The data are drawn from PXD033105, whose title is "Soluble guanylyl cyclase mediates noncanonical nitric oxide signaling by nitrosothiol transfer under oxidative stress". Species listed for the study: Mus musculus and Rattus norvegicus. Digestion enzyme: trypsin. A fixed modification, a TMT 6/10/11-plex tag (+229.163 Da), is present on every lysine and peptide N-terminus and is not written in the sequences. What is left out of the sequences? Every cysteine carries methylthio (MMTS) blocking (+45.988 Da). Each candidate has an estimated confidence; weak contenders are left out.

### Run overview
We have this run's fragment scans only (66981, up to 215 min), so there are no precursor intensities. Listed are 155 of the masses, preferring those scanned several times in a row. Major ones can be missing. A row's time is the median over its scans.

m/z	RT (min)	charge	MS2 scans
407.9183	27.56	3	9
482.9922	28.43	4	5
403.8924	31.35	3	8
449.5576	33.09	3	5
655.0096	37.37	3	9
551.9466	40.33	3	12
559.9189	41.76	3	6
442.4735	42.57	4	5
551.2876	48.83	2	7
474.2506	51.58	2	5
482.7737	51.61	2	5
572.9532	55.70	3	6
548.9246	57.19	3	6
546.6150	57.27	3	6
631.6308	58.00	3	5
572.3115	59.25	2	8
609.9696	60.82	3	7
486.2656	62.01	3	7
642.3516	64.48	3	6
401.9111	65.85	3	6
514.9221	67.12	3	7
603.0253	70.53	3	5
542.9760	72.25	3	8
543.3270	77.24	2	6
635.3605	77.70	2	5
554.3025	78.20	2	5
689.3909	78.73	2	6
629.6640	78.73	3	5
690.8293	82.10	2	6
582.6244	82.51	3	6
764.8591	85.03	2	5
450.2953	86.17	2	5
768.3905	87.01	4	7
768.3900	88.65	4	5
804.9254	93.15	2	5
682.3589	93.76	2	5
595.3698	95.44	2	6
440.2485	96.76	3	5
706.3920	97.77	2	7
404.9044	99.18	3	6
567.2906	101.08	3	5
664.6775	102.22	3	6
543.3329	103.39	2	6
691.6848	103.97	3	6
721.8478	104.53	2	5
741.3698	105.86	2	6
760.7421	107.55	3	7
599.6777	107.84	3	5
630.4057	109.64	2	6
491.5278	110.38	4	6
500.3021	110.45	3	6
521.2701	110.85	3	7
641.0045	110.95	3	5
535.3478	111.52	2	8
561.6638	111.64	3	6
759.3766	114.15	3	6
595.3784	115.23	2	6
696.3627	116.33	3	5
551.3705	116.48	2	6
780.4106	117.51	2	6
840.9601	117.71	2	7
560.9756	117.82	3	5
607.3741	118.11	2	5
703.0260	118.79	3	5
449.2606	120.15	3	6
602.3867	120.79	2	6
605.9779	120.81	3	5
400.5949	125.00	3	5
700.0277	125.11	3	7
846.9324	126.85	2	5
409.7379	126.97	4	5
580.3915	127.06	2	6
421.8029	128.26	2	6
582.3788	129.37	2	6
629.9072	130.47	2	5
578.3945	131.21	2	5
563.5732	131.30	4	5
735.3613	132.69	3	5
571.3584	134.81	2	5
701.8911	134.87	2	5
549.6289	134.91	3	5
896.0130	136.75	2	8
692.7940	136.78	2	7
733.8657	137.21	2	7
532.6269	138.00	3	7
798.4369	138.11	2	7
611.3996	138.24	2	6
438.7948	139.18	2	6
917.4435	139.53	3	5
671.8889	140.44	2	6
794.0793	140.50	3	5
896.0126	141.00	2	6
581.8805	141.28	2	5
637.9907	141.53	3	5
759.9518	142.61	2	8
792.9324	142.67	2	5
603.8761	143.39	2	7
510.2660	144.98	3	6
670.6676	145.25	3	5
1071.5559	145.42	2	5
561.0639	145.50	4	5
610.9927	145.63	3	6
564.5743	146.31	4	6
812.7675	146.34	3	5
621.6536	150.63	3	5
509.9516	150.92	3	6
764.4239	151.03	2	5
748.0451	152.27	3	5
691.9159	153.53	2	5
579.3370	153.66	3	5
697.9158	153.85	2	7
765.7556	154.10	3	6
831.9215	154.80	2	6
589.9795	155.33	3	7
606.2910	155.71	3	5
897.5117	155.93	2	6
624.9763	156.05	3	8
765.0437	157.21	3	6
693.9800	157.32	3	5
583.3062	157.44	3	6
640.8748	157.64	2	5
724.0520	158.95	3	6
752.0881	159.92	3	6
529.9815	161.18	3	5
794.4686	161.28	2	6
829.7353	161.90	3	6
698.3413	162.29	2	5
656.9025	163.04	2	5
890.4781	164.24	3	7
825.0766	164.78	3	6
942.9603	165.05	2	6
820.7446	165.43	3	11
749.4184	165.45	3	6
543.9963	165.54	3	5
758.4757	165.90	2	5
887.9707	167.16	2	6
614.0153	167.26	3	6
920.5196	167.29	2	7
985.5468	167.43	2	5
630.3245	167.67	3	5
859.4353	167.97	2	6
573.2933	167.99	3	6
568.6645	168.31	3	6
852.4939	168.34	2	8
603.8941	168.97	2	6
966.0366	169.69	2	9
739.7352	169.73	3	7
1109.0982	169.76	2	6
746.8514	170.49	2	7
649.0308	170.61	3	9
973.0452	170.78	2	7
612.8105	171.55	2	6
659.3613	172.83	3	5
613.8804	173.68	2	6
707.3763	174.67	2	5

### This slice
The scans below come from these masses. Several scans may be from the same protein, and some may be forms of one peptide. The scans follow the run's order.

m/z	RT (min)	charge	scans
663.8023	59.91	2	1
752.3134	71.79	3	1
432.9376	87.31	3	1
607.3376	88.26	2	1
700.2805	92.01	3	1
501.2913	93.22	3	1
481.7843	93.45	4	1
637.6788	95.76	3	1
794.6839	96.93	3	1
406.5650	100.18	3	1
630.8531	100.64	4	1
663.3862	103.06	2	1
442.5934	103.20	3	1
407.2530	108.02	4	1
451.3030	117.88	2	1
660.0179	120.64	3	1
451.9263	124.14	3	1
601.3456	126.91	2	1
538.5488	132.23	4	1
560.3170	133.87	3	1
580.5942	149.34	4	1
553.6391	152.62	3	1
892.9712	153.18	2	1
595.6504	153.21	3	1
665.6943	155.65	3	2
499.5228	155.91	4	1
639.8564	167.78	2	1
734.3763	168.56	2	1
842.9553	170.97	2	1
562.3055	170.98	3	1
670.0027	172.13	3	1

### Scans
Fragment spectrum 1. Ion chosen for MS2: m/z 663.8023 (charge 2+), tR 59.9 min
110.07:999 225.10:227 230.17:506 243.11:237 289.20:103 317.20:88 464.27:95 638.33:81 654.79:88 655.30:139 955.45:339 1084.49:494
Interpretation: SFSSSTEEHS (confidence 99%)
Explained peaks:
Imm-H: 110.07
y2-H2O: 225.10
cleaved tag: 230.17
y2: 243.11
a1: 289.20
b1: 317.20
b2: 464.27
b4: 638.33
parent-H2O^2: 654.79
parent-NH3^2: 655.30
b7: 955.45
b8: 1084.49

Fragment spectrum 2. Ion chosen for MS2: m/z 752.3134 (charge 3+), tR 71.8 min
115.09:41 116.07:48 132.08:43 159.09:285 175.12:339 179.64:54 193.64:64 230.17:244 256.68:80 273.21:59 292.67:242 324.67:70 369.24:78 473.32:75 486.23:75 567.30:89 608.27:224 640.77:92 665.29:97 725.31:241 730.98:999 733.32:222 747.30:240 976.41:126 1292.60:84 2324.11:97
Interpretation: RM[Oxidation]DEEEEDNEGGEWER (confidence 90%)
Explained peaks:
Imm-W: 159.09
y1: 175.12
b1^2: 193.64
cleaved tag: 230.17
b3^2: 324.67
parent-CH4SO^3: 730.98
y6: 733.32
y8: 976.41

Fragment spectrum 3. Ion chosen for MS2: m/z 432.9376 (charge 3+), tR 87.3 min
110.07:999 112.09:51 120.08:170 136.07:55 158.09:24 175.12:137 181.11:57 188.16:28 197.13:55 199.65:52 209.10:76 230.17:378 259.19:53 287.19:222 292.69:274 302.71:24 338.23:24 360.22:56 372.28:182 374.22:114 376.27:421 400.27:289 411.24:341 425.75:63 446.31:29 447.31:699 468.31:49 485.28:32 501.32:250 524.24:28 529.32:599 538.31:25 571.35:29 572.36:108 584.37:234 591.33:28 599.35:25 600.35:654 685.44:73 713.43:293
Interpretation: GLEAIHAK (confidence 99%)
Explained peaks:
Imm-H: 110.07
int. HA-CO: 181.11
int. HA: 209.10
cleaved tag: 230.17
a1: 259.19
b1: 287.19
y3^2: 292.69
a2: 372.28
y1: 376.27
b2: 400.27
b6^2: 425.75
y2: 447.31
a3: 501.32
b3: 529.32
a4: 572.36
y3: 584.37
b4: 600.35
a5: 685.44
b5: 713.43

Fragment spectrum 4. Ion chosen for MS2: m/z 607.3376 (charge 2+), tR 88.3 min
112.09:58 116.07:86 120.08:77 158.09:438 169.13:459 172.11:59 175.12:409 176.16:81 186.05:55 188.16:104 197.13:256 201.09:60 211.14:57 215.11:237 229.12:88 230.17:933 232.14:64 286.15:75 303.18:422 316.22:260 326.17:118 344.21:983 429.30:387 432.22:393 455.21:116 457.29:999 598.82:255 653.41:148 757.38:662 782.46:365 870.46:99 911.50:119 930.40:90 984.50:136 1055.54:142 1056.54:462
Interpretation: NLPVEEAGR (confidence 99%)
Explained peaks:
Imm-R-NH3: 112.09
y1-NH3: 158.09
int. PV-CO: 169.13
y1: 175.12
int. PV: 197.13
int. EA: 201.09
int. LP: 211.14
y2-NH3: 215.11
int. VE: 229.12
cleaved tag: 230.17
y2: 232.14
y3-NH3: 286.15
y3: 303.18
a1: 316.22
int. PVE: 326.17
b1: 344.21
a2: 429.30
y4: 432.22
int. PVEE: 455.21
b2: 457.29
parent-NH3^2: 598.82
b4: 653.41
y7: 757.38
b5: 782.46
y8: 870.46
b6: 911.50

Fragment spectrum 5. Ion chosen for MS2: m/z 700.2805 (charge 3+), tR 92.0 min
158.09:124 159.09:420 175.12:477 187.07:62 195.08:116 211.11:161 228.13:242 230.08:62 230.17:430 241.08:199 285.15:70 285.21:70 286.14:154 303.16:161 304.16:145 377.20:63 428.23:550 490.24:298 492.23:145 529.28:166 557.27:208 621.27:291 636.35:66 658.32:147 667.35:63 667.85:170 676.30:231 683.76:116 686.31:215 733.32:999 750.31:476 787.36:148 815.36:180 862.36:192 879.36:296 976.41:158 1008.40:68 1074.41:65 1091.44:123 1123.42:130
Against scan 2, the neutral mass is about 156.10 Da lighter. Shared peaks include that scan's y1, y6 and y8.
Interpretation: M[Oxidation]DEEEEDNEGGEWER (confidence 99%)
Explained peaks:
y1-NH3: 158.09
Imm-W: 159.09
y1: 175.12
int. EG: 187.07
int. DN: 230.08
cleaved tag: 230.17
y2: 304.16
b1: 377.20
b2-CH4SO: 428.23
y3: 490.24
b2: 492.23
b3-CH4SO: 557.27
b3: 621.27
y5: 676.30
b4-CH4SO: 686.31
y6: 733.32
b4: 750.31
b5-CH4SO: 815.36
y7: 862.36
b5: 879.36
y8: 976.41
b6: 1008.40
y9-NH3: 1074.41
y9: 1091.44
b7: 1123.42

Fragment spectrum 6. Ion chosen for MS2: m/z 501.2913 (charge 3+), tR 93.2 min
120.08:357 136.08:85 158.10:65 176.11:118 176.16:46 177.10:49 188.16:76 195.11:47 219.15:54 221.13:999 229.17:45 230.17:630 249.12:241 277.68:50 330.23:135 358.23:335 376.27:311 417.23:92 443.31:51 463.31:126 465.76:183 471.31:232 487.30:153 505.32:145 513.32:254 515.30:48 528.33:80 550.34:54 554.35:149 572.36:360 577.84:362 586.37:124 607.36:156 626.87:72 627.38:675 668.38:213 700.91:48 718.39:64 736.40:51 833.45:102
Interpretation: QLTPPEGSSK (confidence 99%)
Explained peaks:
cleaved tag: 230.17
a1: 330.23
b1: 358.23
y1: 376.27
y6^2: 417.23
a2: 443.31
y2: 463.31
y7^2: 465.76
b2: 471.31
y3: 550.34
b3-H2O: 554.35
b3: 572.36
y4: 607.36
y5-H2O: 718.39
y5: 736.40
y6: 833.45

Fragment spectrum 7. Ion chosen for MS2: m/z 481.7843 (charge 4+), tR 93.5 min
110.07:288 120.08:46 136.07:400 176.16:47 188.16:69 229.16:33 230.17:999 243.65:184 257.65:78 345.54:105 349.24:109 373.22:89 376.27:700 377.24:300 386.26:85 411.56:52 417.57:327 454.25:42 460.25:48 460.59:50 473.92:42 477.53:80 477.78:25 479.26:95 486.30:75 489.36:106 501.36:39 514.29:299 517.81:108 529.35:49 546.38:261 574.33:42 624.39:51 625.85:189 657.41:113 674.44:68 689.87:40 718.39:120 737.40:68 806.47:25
Interpretation: FHYKTDQGIK (confidence 99%)
Explained peaks:
Imm-H: 110.07
Imm-F: 120.08
Imm-Y: 136.07
cleaved tag: 230.17
b2^2: 257.65
b4^3: 345.54
a1: 349.24
y1: 376.27
b1: 377.24
b6^3: 417.57
b7^3: 460.25
b7^3 13C: 460.59
parent-NH3^4: 477.53
parent-NH3^4 13C: 477.78
b8^3: 479.26
a2: 486.30
y2: 489.36
b2: 514.29
b4^2: 517.81
y3-NH3: 529.35
y3: 546.38
int. KTD: 574.33
y7^2: 624.39
b6^2: 625.85
y4-NH3: 657.41
y4: 674.44
b7^2: 689.87
b8^2: 718.39
int. YKTD: 737.40

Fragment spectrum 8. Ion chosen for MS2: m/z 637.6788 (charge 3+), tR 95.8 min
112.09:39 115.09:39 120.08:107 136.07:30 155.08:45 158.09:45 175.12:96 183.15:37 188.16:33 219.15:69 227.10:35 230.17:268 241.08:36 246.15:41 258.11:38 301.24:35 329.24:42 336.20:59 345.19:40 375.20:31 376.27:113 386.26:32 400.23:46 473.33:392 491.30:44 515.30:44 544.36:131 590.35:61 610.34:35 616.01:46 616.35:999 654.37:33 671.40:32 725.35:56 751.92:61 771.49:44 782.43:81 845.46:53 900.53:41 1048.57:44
Interpretation: VGERQPLLGPPESM[Oxidation]R (confidence 99%)
Explained peaks:
Imm-R-NH3: 112.09
y1-NH3: 158.09
y1: 175.12
cleaved tag: 230.17
a1: 301.24
b1: 329.24
b4^2: 336.20
y3-CH4SO: 345.19
b2: 386.26
b5^2: 400.23
b3: 515.30
b9^2: 590.35
parent-CH4SO^3: 616.35
b4-NH3: 654.37
b4: 671.40
y7-CH4SO: 725.35
b12^2: 751.92
b5-NH3: 782.43
y10-CH4SO: 1048.57

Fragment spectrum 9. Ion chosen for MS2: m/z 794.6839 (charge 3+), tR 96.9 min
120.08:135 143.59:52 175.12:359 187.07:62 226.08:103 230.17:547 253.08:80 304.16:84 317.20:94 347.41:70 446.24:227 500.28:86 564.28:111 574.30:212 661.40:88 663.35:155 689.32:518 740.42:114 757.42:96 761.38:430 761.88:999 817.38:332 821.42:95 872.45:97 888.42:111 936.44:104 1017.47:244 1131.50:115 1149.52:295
Interpretation: SEQDQAENEGEDSAVLM[Oxidation]ER (confidence 99%)
Explained peaks:
y1: 175.12
int. EG: 187.07
cleaved tag: 230.17
y2: 304.16
b1: 317.20
b2: 446.24
y4-CH4SO: 500.28
y4: 564.28
b3: 574.30
y5: 663.35
b4: 689.32
y7-CH4SO: 757.42
b5: 817.38
y7: 821.42
y8-CH4SO: 872.45
b6: 888.42
y8: 936.44
b7: 1017.47
b8: 1131.50

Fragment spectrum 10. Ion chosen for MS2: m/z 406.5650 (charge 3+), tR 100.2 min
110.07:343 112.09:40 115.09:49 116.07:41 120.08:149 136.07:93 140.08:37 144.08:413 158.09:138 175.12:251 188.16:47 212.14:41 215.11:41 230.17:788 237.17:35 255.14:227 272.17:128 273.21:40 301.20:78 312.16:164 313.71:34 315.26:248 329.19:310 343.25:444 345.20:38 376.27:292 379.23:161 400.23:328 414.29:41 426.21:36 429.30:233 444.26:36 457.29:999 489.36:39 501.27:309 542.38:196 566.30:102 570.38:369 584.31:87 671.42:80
Interpretation: LNIM[Oxidation]TAGPR (confidence 99%)
Explained peaks:
Imm-R-NH3: 112.09
y1-NH3: 158.09
y1: 175.12
cleaved tag: 230.17
y2-NH3: 255.14
y2: 272.17
y3-NH3: 312.16
a1: 315.26
y3: 329.19
b1: 343.25
y4: 400.23
a2: 429.30
b2: 457.29
y5: 501.27
a3: 542.38
b3: 570.38
y6-CH4SO: 584.31

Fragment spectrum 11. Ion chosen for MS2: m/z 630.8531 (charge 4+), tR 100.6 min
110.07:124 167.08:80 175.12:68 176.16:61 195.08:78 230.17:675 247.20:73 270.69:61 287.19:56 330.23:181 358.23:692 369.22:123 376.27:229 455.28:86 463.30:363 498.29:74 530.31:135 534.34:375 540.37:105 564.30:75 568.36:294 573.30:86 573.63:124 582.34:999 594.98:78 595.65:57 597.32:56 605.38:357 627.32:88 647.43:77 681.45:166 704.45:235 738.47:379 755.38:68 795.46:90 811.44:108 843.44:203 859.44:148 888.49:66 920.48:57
Interpretation: QPLLGPPESM[Oxidation]REHVVAASK (confidence 99%)
Explained peaks:
Imm-H: 110.07
cleaved tag: 230.17
a1: 330.23
b1: 358.23
y1: 376.27
b2: 455.28
y2: 463.30
y3: 534.34
a3: 540.37
b3: 568.36
b13^3: 573.30
b13^3 13C: 573.63
y14^3: 594.98
y4: 605.38
b4: 681.45
y5: 704.45
b5: 738.47
y13-CH4SO^2: 811.44
y13^2: 843.44
b13^2: 859.44
y15^2: 920.48

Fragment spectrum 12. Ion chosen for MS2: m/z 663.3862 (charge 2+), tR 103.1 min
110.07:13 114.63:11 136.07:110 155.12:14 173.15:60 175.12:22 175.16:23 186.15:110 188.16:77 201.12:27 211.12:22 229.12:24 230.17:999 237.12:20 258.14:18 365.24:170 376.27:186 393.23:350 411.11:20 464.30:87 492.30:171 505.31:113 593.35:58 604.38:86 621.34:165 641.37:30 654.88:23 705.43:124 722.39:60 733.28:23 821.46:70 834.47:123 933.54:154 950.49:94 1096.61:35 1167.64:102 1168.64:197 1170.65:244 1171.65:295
Interpretation: YVETVEK (confidence 99%)
Explained peaks:
Imm-Y: 136.07
int. TV: 201.12
int. VE: 229.12
cleaved tag: 230.17
a1: 365.24
y1: 376.27
b1: 393.23
a2: 464.30
b2: 492.30
y2: 505.31
a3: 593.35
y3: 604.38
b3: 621.34
y4: 705.43
b4: 722.39
b5: 821.46
y5: 834.47
y6: 933.54
b6: 950.49

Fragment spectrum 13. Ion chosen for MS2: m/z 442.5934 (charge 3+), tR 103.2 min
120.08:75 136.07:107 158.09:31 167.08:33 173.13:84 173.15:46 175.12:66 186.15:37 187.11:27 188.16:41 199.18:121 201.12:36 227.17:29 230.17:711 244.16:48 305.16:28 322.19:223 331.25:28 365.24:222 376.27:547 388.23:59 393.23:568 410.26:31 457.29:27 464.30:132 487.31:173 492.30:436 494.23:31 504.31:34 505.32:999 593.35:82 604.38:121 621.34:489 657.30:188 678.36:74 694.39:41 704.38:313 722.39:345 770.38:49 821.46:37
The same neutral mass as scan 12, in a different charge state and at about the same time. The peaks in common include scan 12's b1, b2, b3, b4, b5, y1, y2 and y3.
Interpretation: YVETVEK (confidence 99%)
Explained peaks:
Imm-Y: 136.07
int. TV-CO: 173.13
int. TV: 201.12
cleaved tag: 230.17
y2-H2O^2: 244.16
a1: 365.24
y1: 376.27
b1: 393.23
a2: 464.30
y2-H2O: 487.31
b2: 492.30
y2: 505.32
a3: 593.35
y3: 604.38
b3: 621.34
a4: 694.39
b4-H2O: 704.38
b4: 722.39
b5: 821.46

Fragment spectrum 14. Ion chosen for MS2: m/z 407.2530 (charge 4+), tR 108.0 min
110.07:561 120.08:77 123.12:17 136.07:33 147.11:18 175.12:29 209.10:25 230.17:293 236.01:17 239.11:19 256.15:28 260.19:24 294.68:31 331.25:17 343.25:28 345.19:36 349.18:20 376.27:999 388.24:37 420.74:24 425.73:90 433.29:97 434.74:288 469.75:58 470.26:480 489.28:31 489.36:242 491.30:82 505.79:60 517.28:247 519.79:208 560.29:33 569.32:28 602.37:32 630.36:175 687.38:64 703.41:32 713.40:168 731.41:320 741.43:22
Interpretation: GTEITHAVVIK (confidence 99%)
Explained peaks:
Imm-H: 110.07
int. HA: 209.10
cleaved tag: 230.17
int. TH: 239.11
y1: 376.27
b2: 388.24
b6-H2O^2: 425.73
b6^2: 434.74
b7^2: 470.26
a3: 489.28
y2: 489.36
b3: 517.28
b8^2: 519.79
b9^2: 569.32
a4: 602.37
b4: 630.36
a5: 703.41
b5-H2O: 713.40
b5: 731.41

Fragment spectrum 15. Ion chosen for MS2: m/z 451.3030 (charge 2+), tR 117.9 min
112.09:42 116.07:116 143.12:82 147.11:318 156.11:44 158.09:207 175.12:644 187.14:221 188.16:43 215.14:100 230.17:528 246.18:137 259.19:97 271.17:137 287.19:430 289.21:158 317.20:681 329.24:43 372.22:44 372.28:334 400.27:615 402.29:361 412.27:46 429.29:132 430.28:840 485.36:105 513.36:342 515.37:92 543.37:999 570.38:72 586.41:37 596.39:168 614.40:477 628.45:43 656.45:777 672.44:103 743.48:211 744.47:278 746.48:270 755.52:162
Interpretation: none found

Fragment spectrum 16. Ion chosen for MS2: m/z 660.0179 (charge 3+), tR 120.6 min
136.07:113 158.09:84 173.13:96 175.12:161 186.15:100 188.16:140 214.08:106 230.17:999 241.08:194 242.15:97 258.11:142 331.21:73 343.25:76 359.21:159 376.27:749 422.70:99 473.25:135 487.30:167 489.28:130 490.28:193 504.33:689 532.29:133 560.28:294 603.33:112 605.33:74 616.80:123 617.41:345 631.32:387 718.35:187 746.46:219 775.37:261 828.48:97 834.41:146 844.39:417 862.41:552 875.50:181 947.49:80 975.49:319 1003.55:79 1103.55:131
Interpretation: ENSASGSIQEELQK (confidence 99%)
Explained peaks:
cleaved tag: 230.17
int. IQ: 242.15
int. QE: 258.11
a1: 331.21
b1: 359.21
y1: 376.27
b2: 473.25
y2-NH3: 487.30
y2: 504.33
a3: 532.29
b3: 560.28
a4: 603.33
y3: 617.41
b4: 631.32
b5: 718.35
y4: 746.46
b6: 775.37
a7: 834.41
b7-H2O: 844.39
b7: 862.41
y5: 875.50
a8: 947.49
b8: 975.49
y6: 1003.55
b9: 1103.55

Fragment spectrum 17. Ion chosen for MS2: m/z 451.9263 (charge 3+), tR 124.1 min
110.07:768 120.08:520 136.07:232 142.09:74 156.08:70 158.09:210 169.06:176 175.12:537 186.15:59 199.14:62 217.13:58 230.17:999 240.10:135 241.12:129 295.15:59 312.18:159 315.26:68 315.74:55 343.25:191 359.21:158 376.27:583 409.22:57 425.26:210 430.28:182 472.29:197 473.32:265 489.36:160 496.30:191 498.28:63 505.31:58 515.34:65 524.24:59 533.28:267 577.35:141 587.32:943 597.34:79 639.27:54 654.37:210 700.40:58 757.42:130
Interpretation: LEDLGTALHR (confidence 99%)
Explained peaks:
Imm-H: 110.07
y1-NH3: 158.09
y1: 175.12
cleaved tag: 230.17
y2-NH3: 295.15
y2: 312.18
a1: 315.26
b1: 343.25
y3: 425.26
b2: 472.29
y4: 496.30
b3: 587.32
y5: 597.34
y6: 654.37
b4: 700.40
b5: 757.42

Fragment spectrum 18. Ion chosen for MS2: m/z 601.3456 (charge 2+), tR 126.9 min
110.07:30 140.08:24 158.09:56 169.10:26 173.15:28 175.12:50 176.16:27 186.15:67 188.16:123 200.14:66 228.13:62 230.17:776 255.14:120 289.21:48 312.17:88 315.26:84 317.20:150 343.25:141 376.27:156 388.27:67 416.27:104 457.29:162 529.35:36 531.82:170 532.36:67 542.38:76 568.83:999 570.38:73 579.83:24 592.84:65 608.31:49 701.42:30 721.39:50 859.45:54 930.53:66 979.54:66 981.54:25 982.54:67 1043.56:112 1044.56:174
Against scan 10, this peptide measures about 16.00 Da lighter. Recurring here: that scan's b1, b2, b3 and y1.
Interpretation: LNIMTAGPR (confidence 99%)
Explained peaks:
y1-NH3: 158.09
y1: 175.12
cleaved tag: 230.17
y2-NH3: 255.14
y3-NH3: 312.17
a1: 315.26
b1: 343.25
b2: 457.29
a3: 542.38
b3: 570.38
parent-NH3^2: 592.84
b4: 701.42
y8: 859.45
b7: 930.53

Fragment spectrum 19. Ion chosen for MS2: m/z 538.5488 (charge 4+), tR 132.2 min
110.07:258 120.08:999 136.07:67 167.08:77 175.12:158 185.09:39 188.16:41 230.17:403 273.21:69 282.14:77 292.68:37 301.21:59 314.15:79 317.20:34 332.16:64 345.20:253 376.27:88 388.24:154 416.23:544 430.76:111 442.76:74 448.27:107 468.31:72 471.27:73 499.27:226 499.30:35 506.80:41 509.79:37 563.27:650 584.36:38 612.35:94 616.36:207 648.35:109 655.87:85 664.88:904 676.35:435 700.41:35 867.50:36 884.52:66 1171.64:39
Interpretation: DAM[Oxidation]LFPSFIHSQKR (confidence 99%)
Explained peaks:
Imm-H: 110.07
Imm-F: 120.08
int. PS-H2O: 167.08
y1: 175.12
int. PS: 185.09
cleaved tag: 230.17
int. FPS-H2O: 314.15
a1: 317.20
int. FPS: 332.16
b1: 345.20
a2: 388.24
b2: 416.23
y5^2: 442.76
b3-CH4SO: 499.27
y6^2: 499.30
b3: 563.27
b4-CH4SO: 612.35
y8^2: 616.36
a4: 648.35
y9-H2O^2: 655.87
y9^2: 664.88
b4: 676.35
y5-NH3: 867.50
y5: 884.52

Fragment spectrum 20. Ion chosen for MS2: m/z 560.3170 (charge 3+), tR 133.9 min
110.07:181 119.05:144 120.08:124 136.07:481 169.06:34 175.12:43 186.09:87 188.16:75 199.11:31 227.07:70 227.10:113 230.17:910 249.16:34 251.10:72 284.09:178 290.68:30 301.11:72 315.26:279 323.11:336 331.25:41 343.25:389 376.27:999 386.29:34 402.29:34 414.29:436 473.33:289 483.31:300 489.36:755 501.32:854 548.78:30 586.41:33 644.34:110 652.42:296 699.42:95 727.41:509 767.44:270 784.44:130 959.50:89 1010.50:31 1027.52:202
Interpretation: IASPEGQDYLK (confidence 99%)
Explained peaks:
Imm-Y: 136.07
int. GQ: 186.09
int. PE-CO: 199.11
int. PE: 227.10
cleaved tag: 230.17
int. GQD: 301.11
a1: 315.26
b1: 343.25
y1: 376.27
a2: 386.29
b2: 414.29
a3: 473.33
b3-H2O: 483.31
y2: 489.36
b3: 501.32
y3: 652.42
a5: 699.42
b5: 727.41
y4: 767.44
b6: 784.44
b8-NH3: 1010.50
b8: 1027.52

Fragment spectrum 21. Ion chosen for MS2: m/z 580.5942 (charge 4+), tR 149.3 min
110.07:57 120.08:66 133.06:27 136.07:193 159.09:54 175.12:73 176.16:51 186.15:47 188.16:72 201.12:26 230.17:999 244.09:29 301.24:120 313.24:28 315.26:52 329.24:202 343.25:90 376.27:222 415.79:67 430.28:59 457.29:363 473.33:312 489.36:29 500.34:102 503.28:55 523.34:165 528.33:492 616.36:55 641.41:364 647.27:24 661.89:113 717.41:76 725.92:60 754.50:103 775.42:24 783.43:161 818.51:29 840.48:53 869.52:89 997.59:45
Interpretation: VQALLDQYNSQKPK (confidence 99%)
Explained peaks:
Imm-Y: 136.07
cleaved tag: 230.17
int. DQ: 244.09
a1: 301.24
b1: 329.24
y1: 376.27
y3^2: 415.79
b2: 457.29
y2: 473.33
a3: 500.34
y5^2: 523.34
b3: 528.33
b4: 641.41
y7^2: 661.89
y8-NH3^2: 717.41
y8^2: 725.92
b5: 754.50
y9^2: 783.43
b6: 869.52
b7: 997.59

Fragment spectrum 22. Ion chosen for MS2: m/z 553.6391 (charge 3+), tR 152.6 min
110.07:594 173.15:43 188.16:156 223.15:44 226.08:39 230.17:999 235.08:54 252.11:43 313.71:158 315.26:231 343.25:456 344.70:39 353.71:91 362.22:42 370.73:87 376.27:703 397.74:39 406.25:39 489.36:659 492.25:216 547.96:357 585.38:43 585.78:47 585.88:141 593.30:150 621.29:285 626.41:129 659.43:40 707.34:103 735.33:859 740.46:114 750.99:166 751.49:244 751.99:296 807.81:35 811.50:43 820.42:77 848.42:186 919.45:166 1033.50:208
Interpretation: LCENIANHLK (confidence 99%)
Explained peaks:
Imm-H: 110.07
cleaved tag: 230.17
int. NH: 252.11
y3^2: 313.71
a1: 315.26
b1: 343.25
y4-NH3^2: 362.22
y4^2: 370.73
y1: 376.27
y5-NH3^2: 397.74
y5^2: 406.25
y2: 489.36
b2: 492.25
parent-NH3^3: 547.96
b8^2: 585.78
a3: 593.30
b3: 621.29
y3: 626.41
a4: 707.34
b4: 735.33
y4: 740.46
y5: 811.50
a5: 820.42
b5: 848.42
b6: 919.45
b7: 1033.50

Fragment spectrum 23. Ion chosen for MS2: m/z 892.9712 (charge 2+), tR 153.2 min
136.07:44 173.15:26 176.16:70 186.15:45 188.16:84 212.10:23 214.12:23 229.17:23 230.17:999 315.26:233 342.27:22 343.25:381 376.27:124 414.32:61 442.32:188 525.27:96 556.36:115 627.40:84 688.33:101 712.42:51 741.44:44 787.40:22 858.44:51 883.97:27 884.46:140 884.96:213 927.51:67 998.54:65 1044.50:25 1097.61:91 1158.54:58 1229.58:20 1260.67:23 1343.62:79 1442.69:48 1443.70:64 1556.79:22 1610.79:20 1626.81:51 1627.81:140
Interpretation: LVNANGEAVYCK (confidence 99%)
Explained peaks:
Imm-Y: 136.07
int. VN: 214.12
cleaved tag: 230.17
a1: 315.26
b1: 343.25
y1: 376.27
a2: 414.32
b2: 442.32
y2: 525.27
b3: 556.36
b4: 627.40
y3: 688.33
b5: 741.44
y4: 787.40
y5: 858.44
parent-H2O^2: 883.97
parent-NH3^2: 884.46
parent-NH3^2 13C: 884.96
b7: 927.51
b8: 998.54
y7: 1044.50
b9: 1097.61
y8: 1158.54
y9: 1229.58
b10: 1260.67
y10: 1343.62
y11: 1442.69
y11 13C: 1443.70

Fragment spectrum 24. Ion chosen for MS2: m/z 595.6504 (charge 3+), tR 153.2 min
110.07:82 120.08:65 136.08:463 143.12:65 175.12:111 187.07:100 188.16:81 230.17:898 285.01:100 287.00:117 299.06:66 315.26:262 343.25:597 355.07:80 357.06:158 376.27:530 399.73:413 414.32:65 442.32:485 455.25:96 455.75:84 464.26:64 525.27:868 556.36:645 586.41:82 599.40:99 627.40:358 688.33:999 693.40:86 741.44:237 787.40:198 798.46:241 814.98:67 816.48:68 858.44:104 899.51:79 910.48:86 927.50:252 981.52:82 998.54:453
Same neutral mass as scan 23, in a different charge state and at about the same time. Recurring here: scan 23's b5, b7, b8, y1, y2, y3, y4 and y5.
Interpretation: LVNANGEAVYCK (confidence 99%)
Explained peaks:
Imm-Y: 136.08
int. GE: 187.07
cleaved tag: 230.17
a1: 315.26
b1: 343.25
y1: 376.27
a2: 414.32
b2: 442.32
y2: 525.27
b3: 556.36
a4: 599.40
b4: 627.40
y3: 688.33
b5: 741.44
y4: 787.40
b6: 798.46
y5: 858.44
a7: 899.51
b7-NH3: 910.48
b7: 927.50
b8-NH3: 981.52
b8: 998.54

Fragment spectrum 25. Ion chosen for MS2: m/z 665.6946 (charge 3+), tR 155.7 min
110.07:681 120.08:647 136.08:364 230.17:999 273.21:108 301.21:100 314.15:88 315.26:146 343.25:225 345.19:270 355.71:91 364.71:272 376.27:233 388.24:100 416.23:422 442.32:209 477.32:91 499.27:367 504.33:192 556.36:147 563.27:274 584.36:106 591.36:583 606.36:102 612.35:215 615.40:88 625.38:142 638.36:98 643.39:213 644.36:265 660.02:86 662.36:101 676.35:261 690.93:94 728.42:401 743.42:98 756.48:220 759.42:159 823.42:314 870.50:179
Relative to scan 19, the neutral mass is about 156.10 Da lighter. The peaks in common include scan 19's b1, b2, b3 and b4. Moved by the same mass, divided by the ion's charge: that scan's y5 to 728.42 (y4 here), y5^2 to 364.71 (y4^2 here).
Interpretation: DAM[Oxidation]LFPSFIHSQK (confidence 99%)
Explained peaks:
Imm-H: 110.07
Imm-F: 120.08
cleaved tag: 230.17
b1: 345.19
y4-H2O^2: 355.71
y4^2: 364.71
y1: 376.27
a2: 388.24
b2: 416.23
b3-CH4SO: 499.27
y2: 504.33
b3: 563.27
y3: 591.36
b4-CH4SO: 612.35
parent-CH4SO^3: 644.36
parent-NH3^3: 660.02
b4: 676.35
y4: 728.42
b5-CH4SO: 759.42
b5: 823.42

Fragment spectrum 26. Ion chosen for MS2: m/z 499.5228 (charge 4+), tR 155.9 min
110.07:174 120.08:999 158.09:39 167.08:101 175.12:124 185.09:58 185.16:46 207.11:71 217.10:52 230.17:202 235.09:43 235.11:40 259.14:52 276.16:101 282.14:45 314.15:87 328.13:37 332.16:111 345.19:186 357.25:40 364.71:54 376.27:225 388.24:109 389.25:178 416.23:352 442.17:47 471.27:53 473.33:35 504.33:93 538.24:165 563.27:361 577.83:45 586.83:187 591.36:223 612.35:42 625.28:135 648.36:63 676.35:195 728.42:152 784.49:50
The same neutral mass as scan 25, in a different charge state and at about the same time. The peaks in common include scan 25's b2, b3, b4, y1, y2, y3, y4 and y4^2.
Interpretation: DAM[Oxidation]LFPSFIHSQK (confidence 99%)
Explained peaks:
Imm-H: 110.07
Imm-F: 120.08
int. PS-H2O: 167.08
int. PS: 185.09
int. SF-CO: 207.11
int. SF-H2O: 217.10
cleaved tag: 230.17
int. SF: 235.11
int. FPS-H2O: 314.15
int. FPS: 332.16
b1: 345.19
y4^2: 364.71
y1: 376.27
a2: 388.24
b2: 416.23
y2: 504.33
b3: 563.27
y8-H2O^2: 577.83
y8^2: 586.83
y3: 591.36
b4-CH4SO: 612.35
a4: 648.36
b4: 676.35
y4: 728.42

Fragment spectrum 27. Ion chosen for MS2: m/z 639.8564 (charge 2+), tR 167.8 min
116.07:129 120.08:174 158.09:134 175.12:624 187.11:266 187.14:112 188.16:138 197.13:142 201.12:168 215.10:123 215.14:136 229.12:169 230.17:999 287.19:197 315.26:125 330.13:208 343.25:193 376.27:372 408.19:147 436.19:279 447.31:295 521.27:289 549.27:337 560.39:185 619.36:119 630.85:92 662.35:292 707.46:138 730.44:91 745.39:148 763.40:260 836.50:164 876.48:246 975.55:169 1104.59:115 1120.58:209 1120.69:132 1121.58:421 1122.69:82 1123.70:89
Interpretation: GCILTLVER (confidence 99%)
Explained peaks:
y1-NH3: 158.09
y1: 175.12
cleaved tag: 230.17
b1: 287.19
a2: 408.19
b2: 436.19
a3: 521.27
b3: 549.27
parent-H2O^2: 630.85
b4: 662.35
y6: 730.44
b5-H2O: 745.39
b5: 763.40
b6: 876.48
b7: 975.55
b8: 1104.59

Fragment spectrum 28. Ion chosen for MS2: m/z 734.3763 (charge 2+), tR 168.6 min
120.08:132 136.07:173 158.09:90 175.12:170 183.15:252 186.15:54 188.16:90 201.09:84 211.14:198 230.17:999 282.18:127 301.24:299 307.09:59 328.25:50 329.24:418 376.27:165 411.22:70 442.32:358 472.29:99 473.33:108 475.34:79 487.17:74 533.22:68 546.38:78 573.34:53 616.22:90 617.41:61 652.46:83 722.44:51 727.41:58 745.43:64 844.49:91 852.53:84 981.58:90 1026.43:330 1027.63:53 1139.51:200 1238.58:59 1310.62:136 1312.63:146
Interpretation: VLPLAEEYCR (confidence 99%)
Explained peaks:
Imm-Y: 136.07
y1-NH3: 158.09
y1: 175.12
int. LP-CO: 183.15
int. AE: 201.09
int. LP: 211.14
cleaved tag: 230.17
int. PLA: 282.18
a1: 301.24
y2-NH3: 307.09
b1: 329.24
int. PLAE: 411.22
b2: 442.32
y3: 487.17
y4: 616.22
b4: 652.46
b6: 852.53
b7: 981.58
y8: 1026.43
y9: 1139.51

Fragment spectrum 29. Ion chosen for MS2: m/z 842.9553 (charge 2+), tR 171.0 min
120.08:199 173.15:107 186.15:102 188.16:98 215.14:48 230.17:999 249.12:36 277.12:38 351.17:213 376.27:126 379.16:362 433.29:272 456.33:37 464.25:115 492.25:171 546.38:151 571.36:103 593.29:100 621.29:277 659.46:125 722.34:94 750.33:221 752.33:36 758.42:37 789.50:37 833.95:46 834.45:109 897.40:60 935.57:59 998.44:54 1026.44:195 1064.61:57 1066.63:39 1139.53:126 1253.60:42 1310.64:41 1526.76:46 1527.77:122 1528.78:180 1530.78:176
Interpretation: CLEEFELLGK (confidence 99%)
Explained peaks:
Imm-F: 120.08
cleaved tag: 230.17
int. EF-CO: 249.12
int. EF: 277.12
a1: 351.17
y1: 376.27
b1: 379.16
y2: 433.29
a2: 464.25
b2: 492.25
y3: 546.38
a3: 593.29
b3: 621.29
y4: 659.46
a4: 722.34
b4: 750.33
parent-H2O^2: 833.95
b5: 897.40
y6: 935.57
a6: 998.44
b6: 1026.44
y7: 1064.61
b7: 1139.53

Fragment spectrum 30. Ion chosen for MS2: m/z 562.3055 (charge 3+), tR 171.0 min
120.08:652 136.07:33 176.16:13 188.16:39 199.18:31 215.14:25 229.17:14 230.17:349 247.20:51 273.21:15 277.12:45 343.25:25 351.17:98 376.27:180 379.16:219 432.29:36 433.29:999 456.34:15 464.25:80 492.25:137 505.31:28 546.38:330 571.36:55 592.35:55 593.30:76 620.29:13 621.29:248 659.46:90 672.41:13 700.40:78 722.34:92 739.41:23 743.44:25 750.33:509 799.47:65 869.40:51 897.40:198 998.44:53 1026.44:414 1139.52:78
Same neutral mass as scan 29, in a different charge state and at about the same time. The peaks in common include scan 29's b4, b5, b6, b7, y1, y2, y3 and y4.
Interpretation: CLEEFELLGK (confidence 99%)
Explained peaks:
Imm-F: 120.08
cleaved tag: 230.17
int. EF: 277.12
a1: 351.17
y1: 376.27
b1: 379.16
y2: 433.29
a2: 464.25
b2: 492.25
y3: 546.38
a3: 593.30
b3: 621.29
y4: 659.46
a4: 722.34
b4: 750.33
a5: 869.40
b5: 897.40
a6: 998.44
b6: 1026.44
b7: 1139.52
Probably co-isolated: LLDEVFFSEK, charge 3, m/z 562.32; its peaks: b2 456.34, y2 505.31, b3 571.36, y3 592.35, b4 700.40, y4 739.41, b5 799.47

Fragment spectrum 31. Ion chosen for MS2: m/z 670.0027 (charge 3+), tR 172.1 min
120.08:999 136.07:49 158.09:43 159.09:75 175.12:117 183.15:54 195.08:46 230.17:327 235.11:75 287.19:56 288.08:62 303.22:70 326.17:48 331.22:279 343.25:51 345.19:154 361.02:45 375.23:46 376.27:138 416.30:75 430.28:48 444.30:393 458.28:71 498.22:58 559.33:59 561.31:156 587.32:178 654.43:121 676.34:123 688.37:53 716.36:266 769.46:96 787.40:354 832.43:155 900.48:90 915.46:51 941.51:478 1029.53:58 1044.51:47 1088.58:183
Interpretation: DLEEALEM[Oxidation]GVDWSLR (confidence 90%)
Explained peaks:
y1-NH3: 158.09
Imm-W: 159.09
y1: 175.12
cleaved tag: 230.17
b1: 345.19
y3: 375.23
a2: 430.28
b2: 458.28
a3: 559.33
y4: 561.31
b3: 587.32
y5: 676.34
a4: 688.37
b4: 716.36
b5: 787.40
y7: 832.43
b6: 900.48
y8-CH4SO: 915.46
b7: 1029.53
y9-CH4SO: 1044.51

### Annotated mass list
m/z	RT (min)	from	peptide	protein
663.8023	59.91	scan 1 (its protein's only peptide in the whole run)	SFSSSTEEHS	Sgtb (rests on one peptide)
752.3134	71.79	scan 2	RM[Oxidation]DEEEEDNEGGEWER	Eif3c
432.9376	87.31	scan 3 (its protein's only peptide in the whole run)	GLEAIHAK	Stk16 (rests on one peptide)
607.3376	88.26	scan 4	NLPVEEAGR	Cat
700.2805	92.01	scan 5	M[Oxidation]DEEEEDNEGGEWER	Eif3c
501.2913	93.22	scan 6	QLTPPEGSSK	Eif3c
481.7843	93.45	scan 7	FHYKTDQGIK	Cat
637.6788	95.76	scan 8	VGERQPLLGPPESM[Oxidation]R	Eif3c
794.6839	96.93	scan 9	SEQDQAENEGEDSAVLM[Oxidation]ER	Eif3c
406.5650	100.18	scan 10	LNIM[Oxidation]TAGPR	Cat
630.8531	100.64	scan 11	QPLLGPPESM[Oxidation]REHVVAASK	Eif3c
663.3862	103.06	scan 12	YVETVEK	Adprhl1
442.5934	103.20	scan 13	YVETVEK	Adprhl1
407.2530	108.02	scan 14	GTEITHAVVIK	Eif3c
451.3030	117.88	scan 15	not assigned	-
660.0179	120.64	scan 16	ENSASGSIQEELQK	Adprhl1
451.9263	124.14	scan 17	LEDLGTALHR	Adprhl1
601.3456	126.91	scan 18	LNIMTAGPR	Cat
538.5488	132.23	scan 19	DAM[Oxidation]LFPSFIHSQKR	Cat
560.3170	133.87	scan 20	IASPEGQDYLK	Rtcb
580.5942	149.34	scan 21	VQALLDQYNSQKPK	Cat
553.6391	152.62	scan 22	LCENIANHLK	Cat
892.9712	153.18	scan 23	LVNANGEAVYCK	Cat
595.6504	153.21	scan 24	LVNANGEAVYCK	Cat
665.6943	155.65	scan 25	DAM[Oxidation]LFPSFIHSQK	Cat
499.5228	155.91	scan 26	DAM[Oxidation]LFPSFIHSQK	Cat
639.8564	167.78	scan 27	GCILTLVER	Eif3c
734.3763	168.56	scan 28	VLPLAEEYCR	Adprhl1
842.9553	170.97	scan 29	CLEEFELLGK	Eif3c
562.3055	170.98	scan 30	CLEEFELLGK	Eif3c
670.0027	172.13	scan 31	DLEEALEM[Oxidation]GVDWSLR	Rtcb

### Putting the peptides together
- Scans 2, 5, 6, 8, 9, 11, 14, 27, 29 and 30: 9 peptides of Eukaryotic translation initiation factor 3 subunit C (Eif3c, B5DFC8, Rattus norvegicus). These scans cover residues 79-88, 286-301, 319-329, 440-448, 520-548 and 718-740 of its 911 residues.
- Scans 4, 7, 10, 18, 19, 21, 22, 23, 24, 25 and 26: 8 peptides of Catalase (Cat, P04762, Rattus norvegicus). These scans cover residues 39-47, 157-170, 222-252, 459-468 and 493-506 of its 527 residues.
- Scans 12, 13, 16, 17 and 28: 4 peptides of Inactive ADP-ribosyltransferase ARH2 (Adprhl1, Q5XIB3, Rattus norvegicus). These scans cover residues 25-38, 86-92, 198-207 and 338-347 of its 353 residues.
- Scans 20 and 31: 2 peptides of RNA-splicing ligase RtcB homolog (Rtcb, Q6AYT3, Rattus norvegicus). These scans cover residues 167-181 and 298-308 of its 505 residues.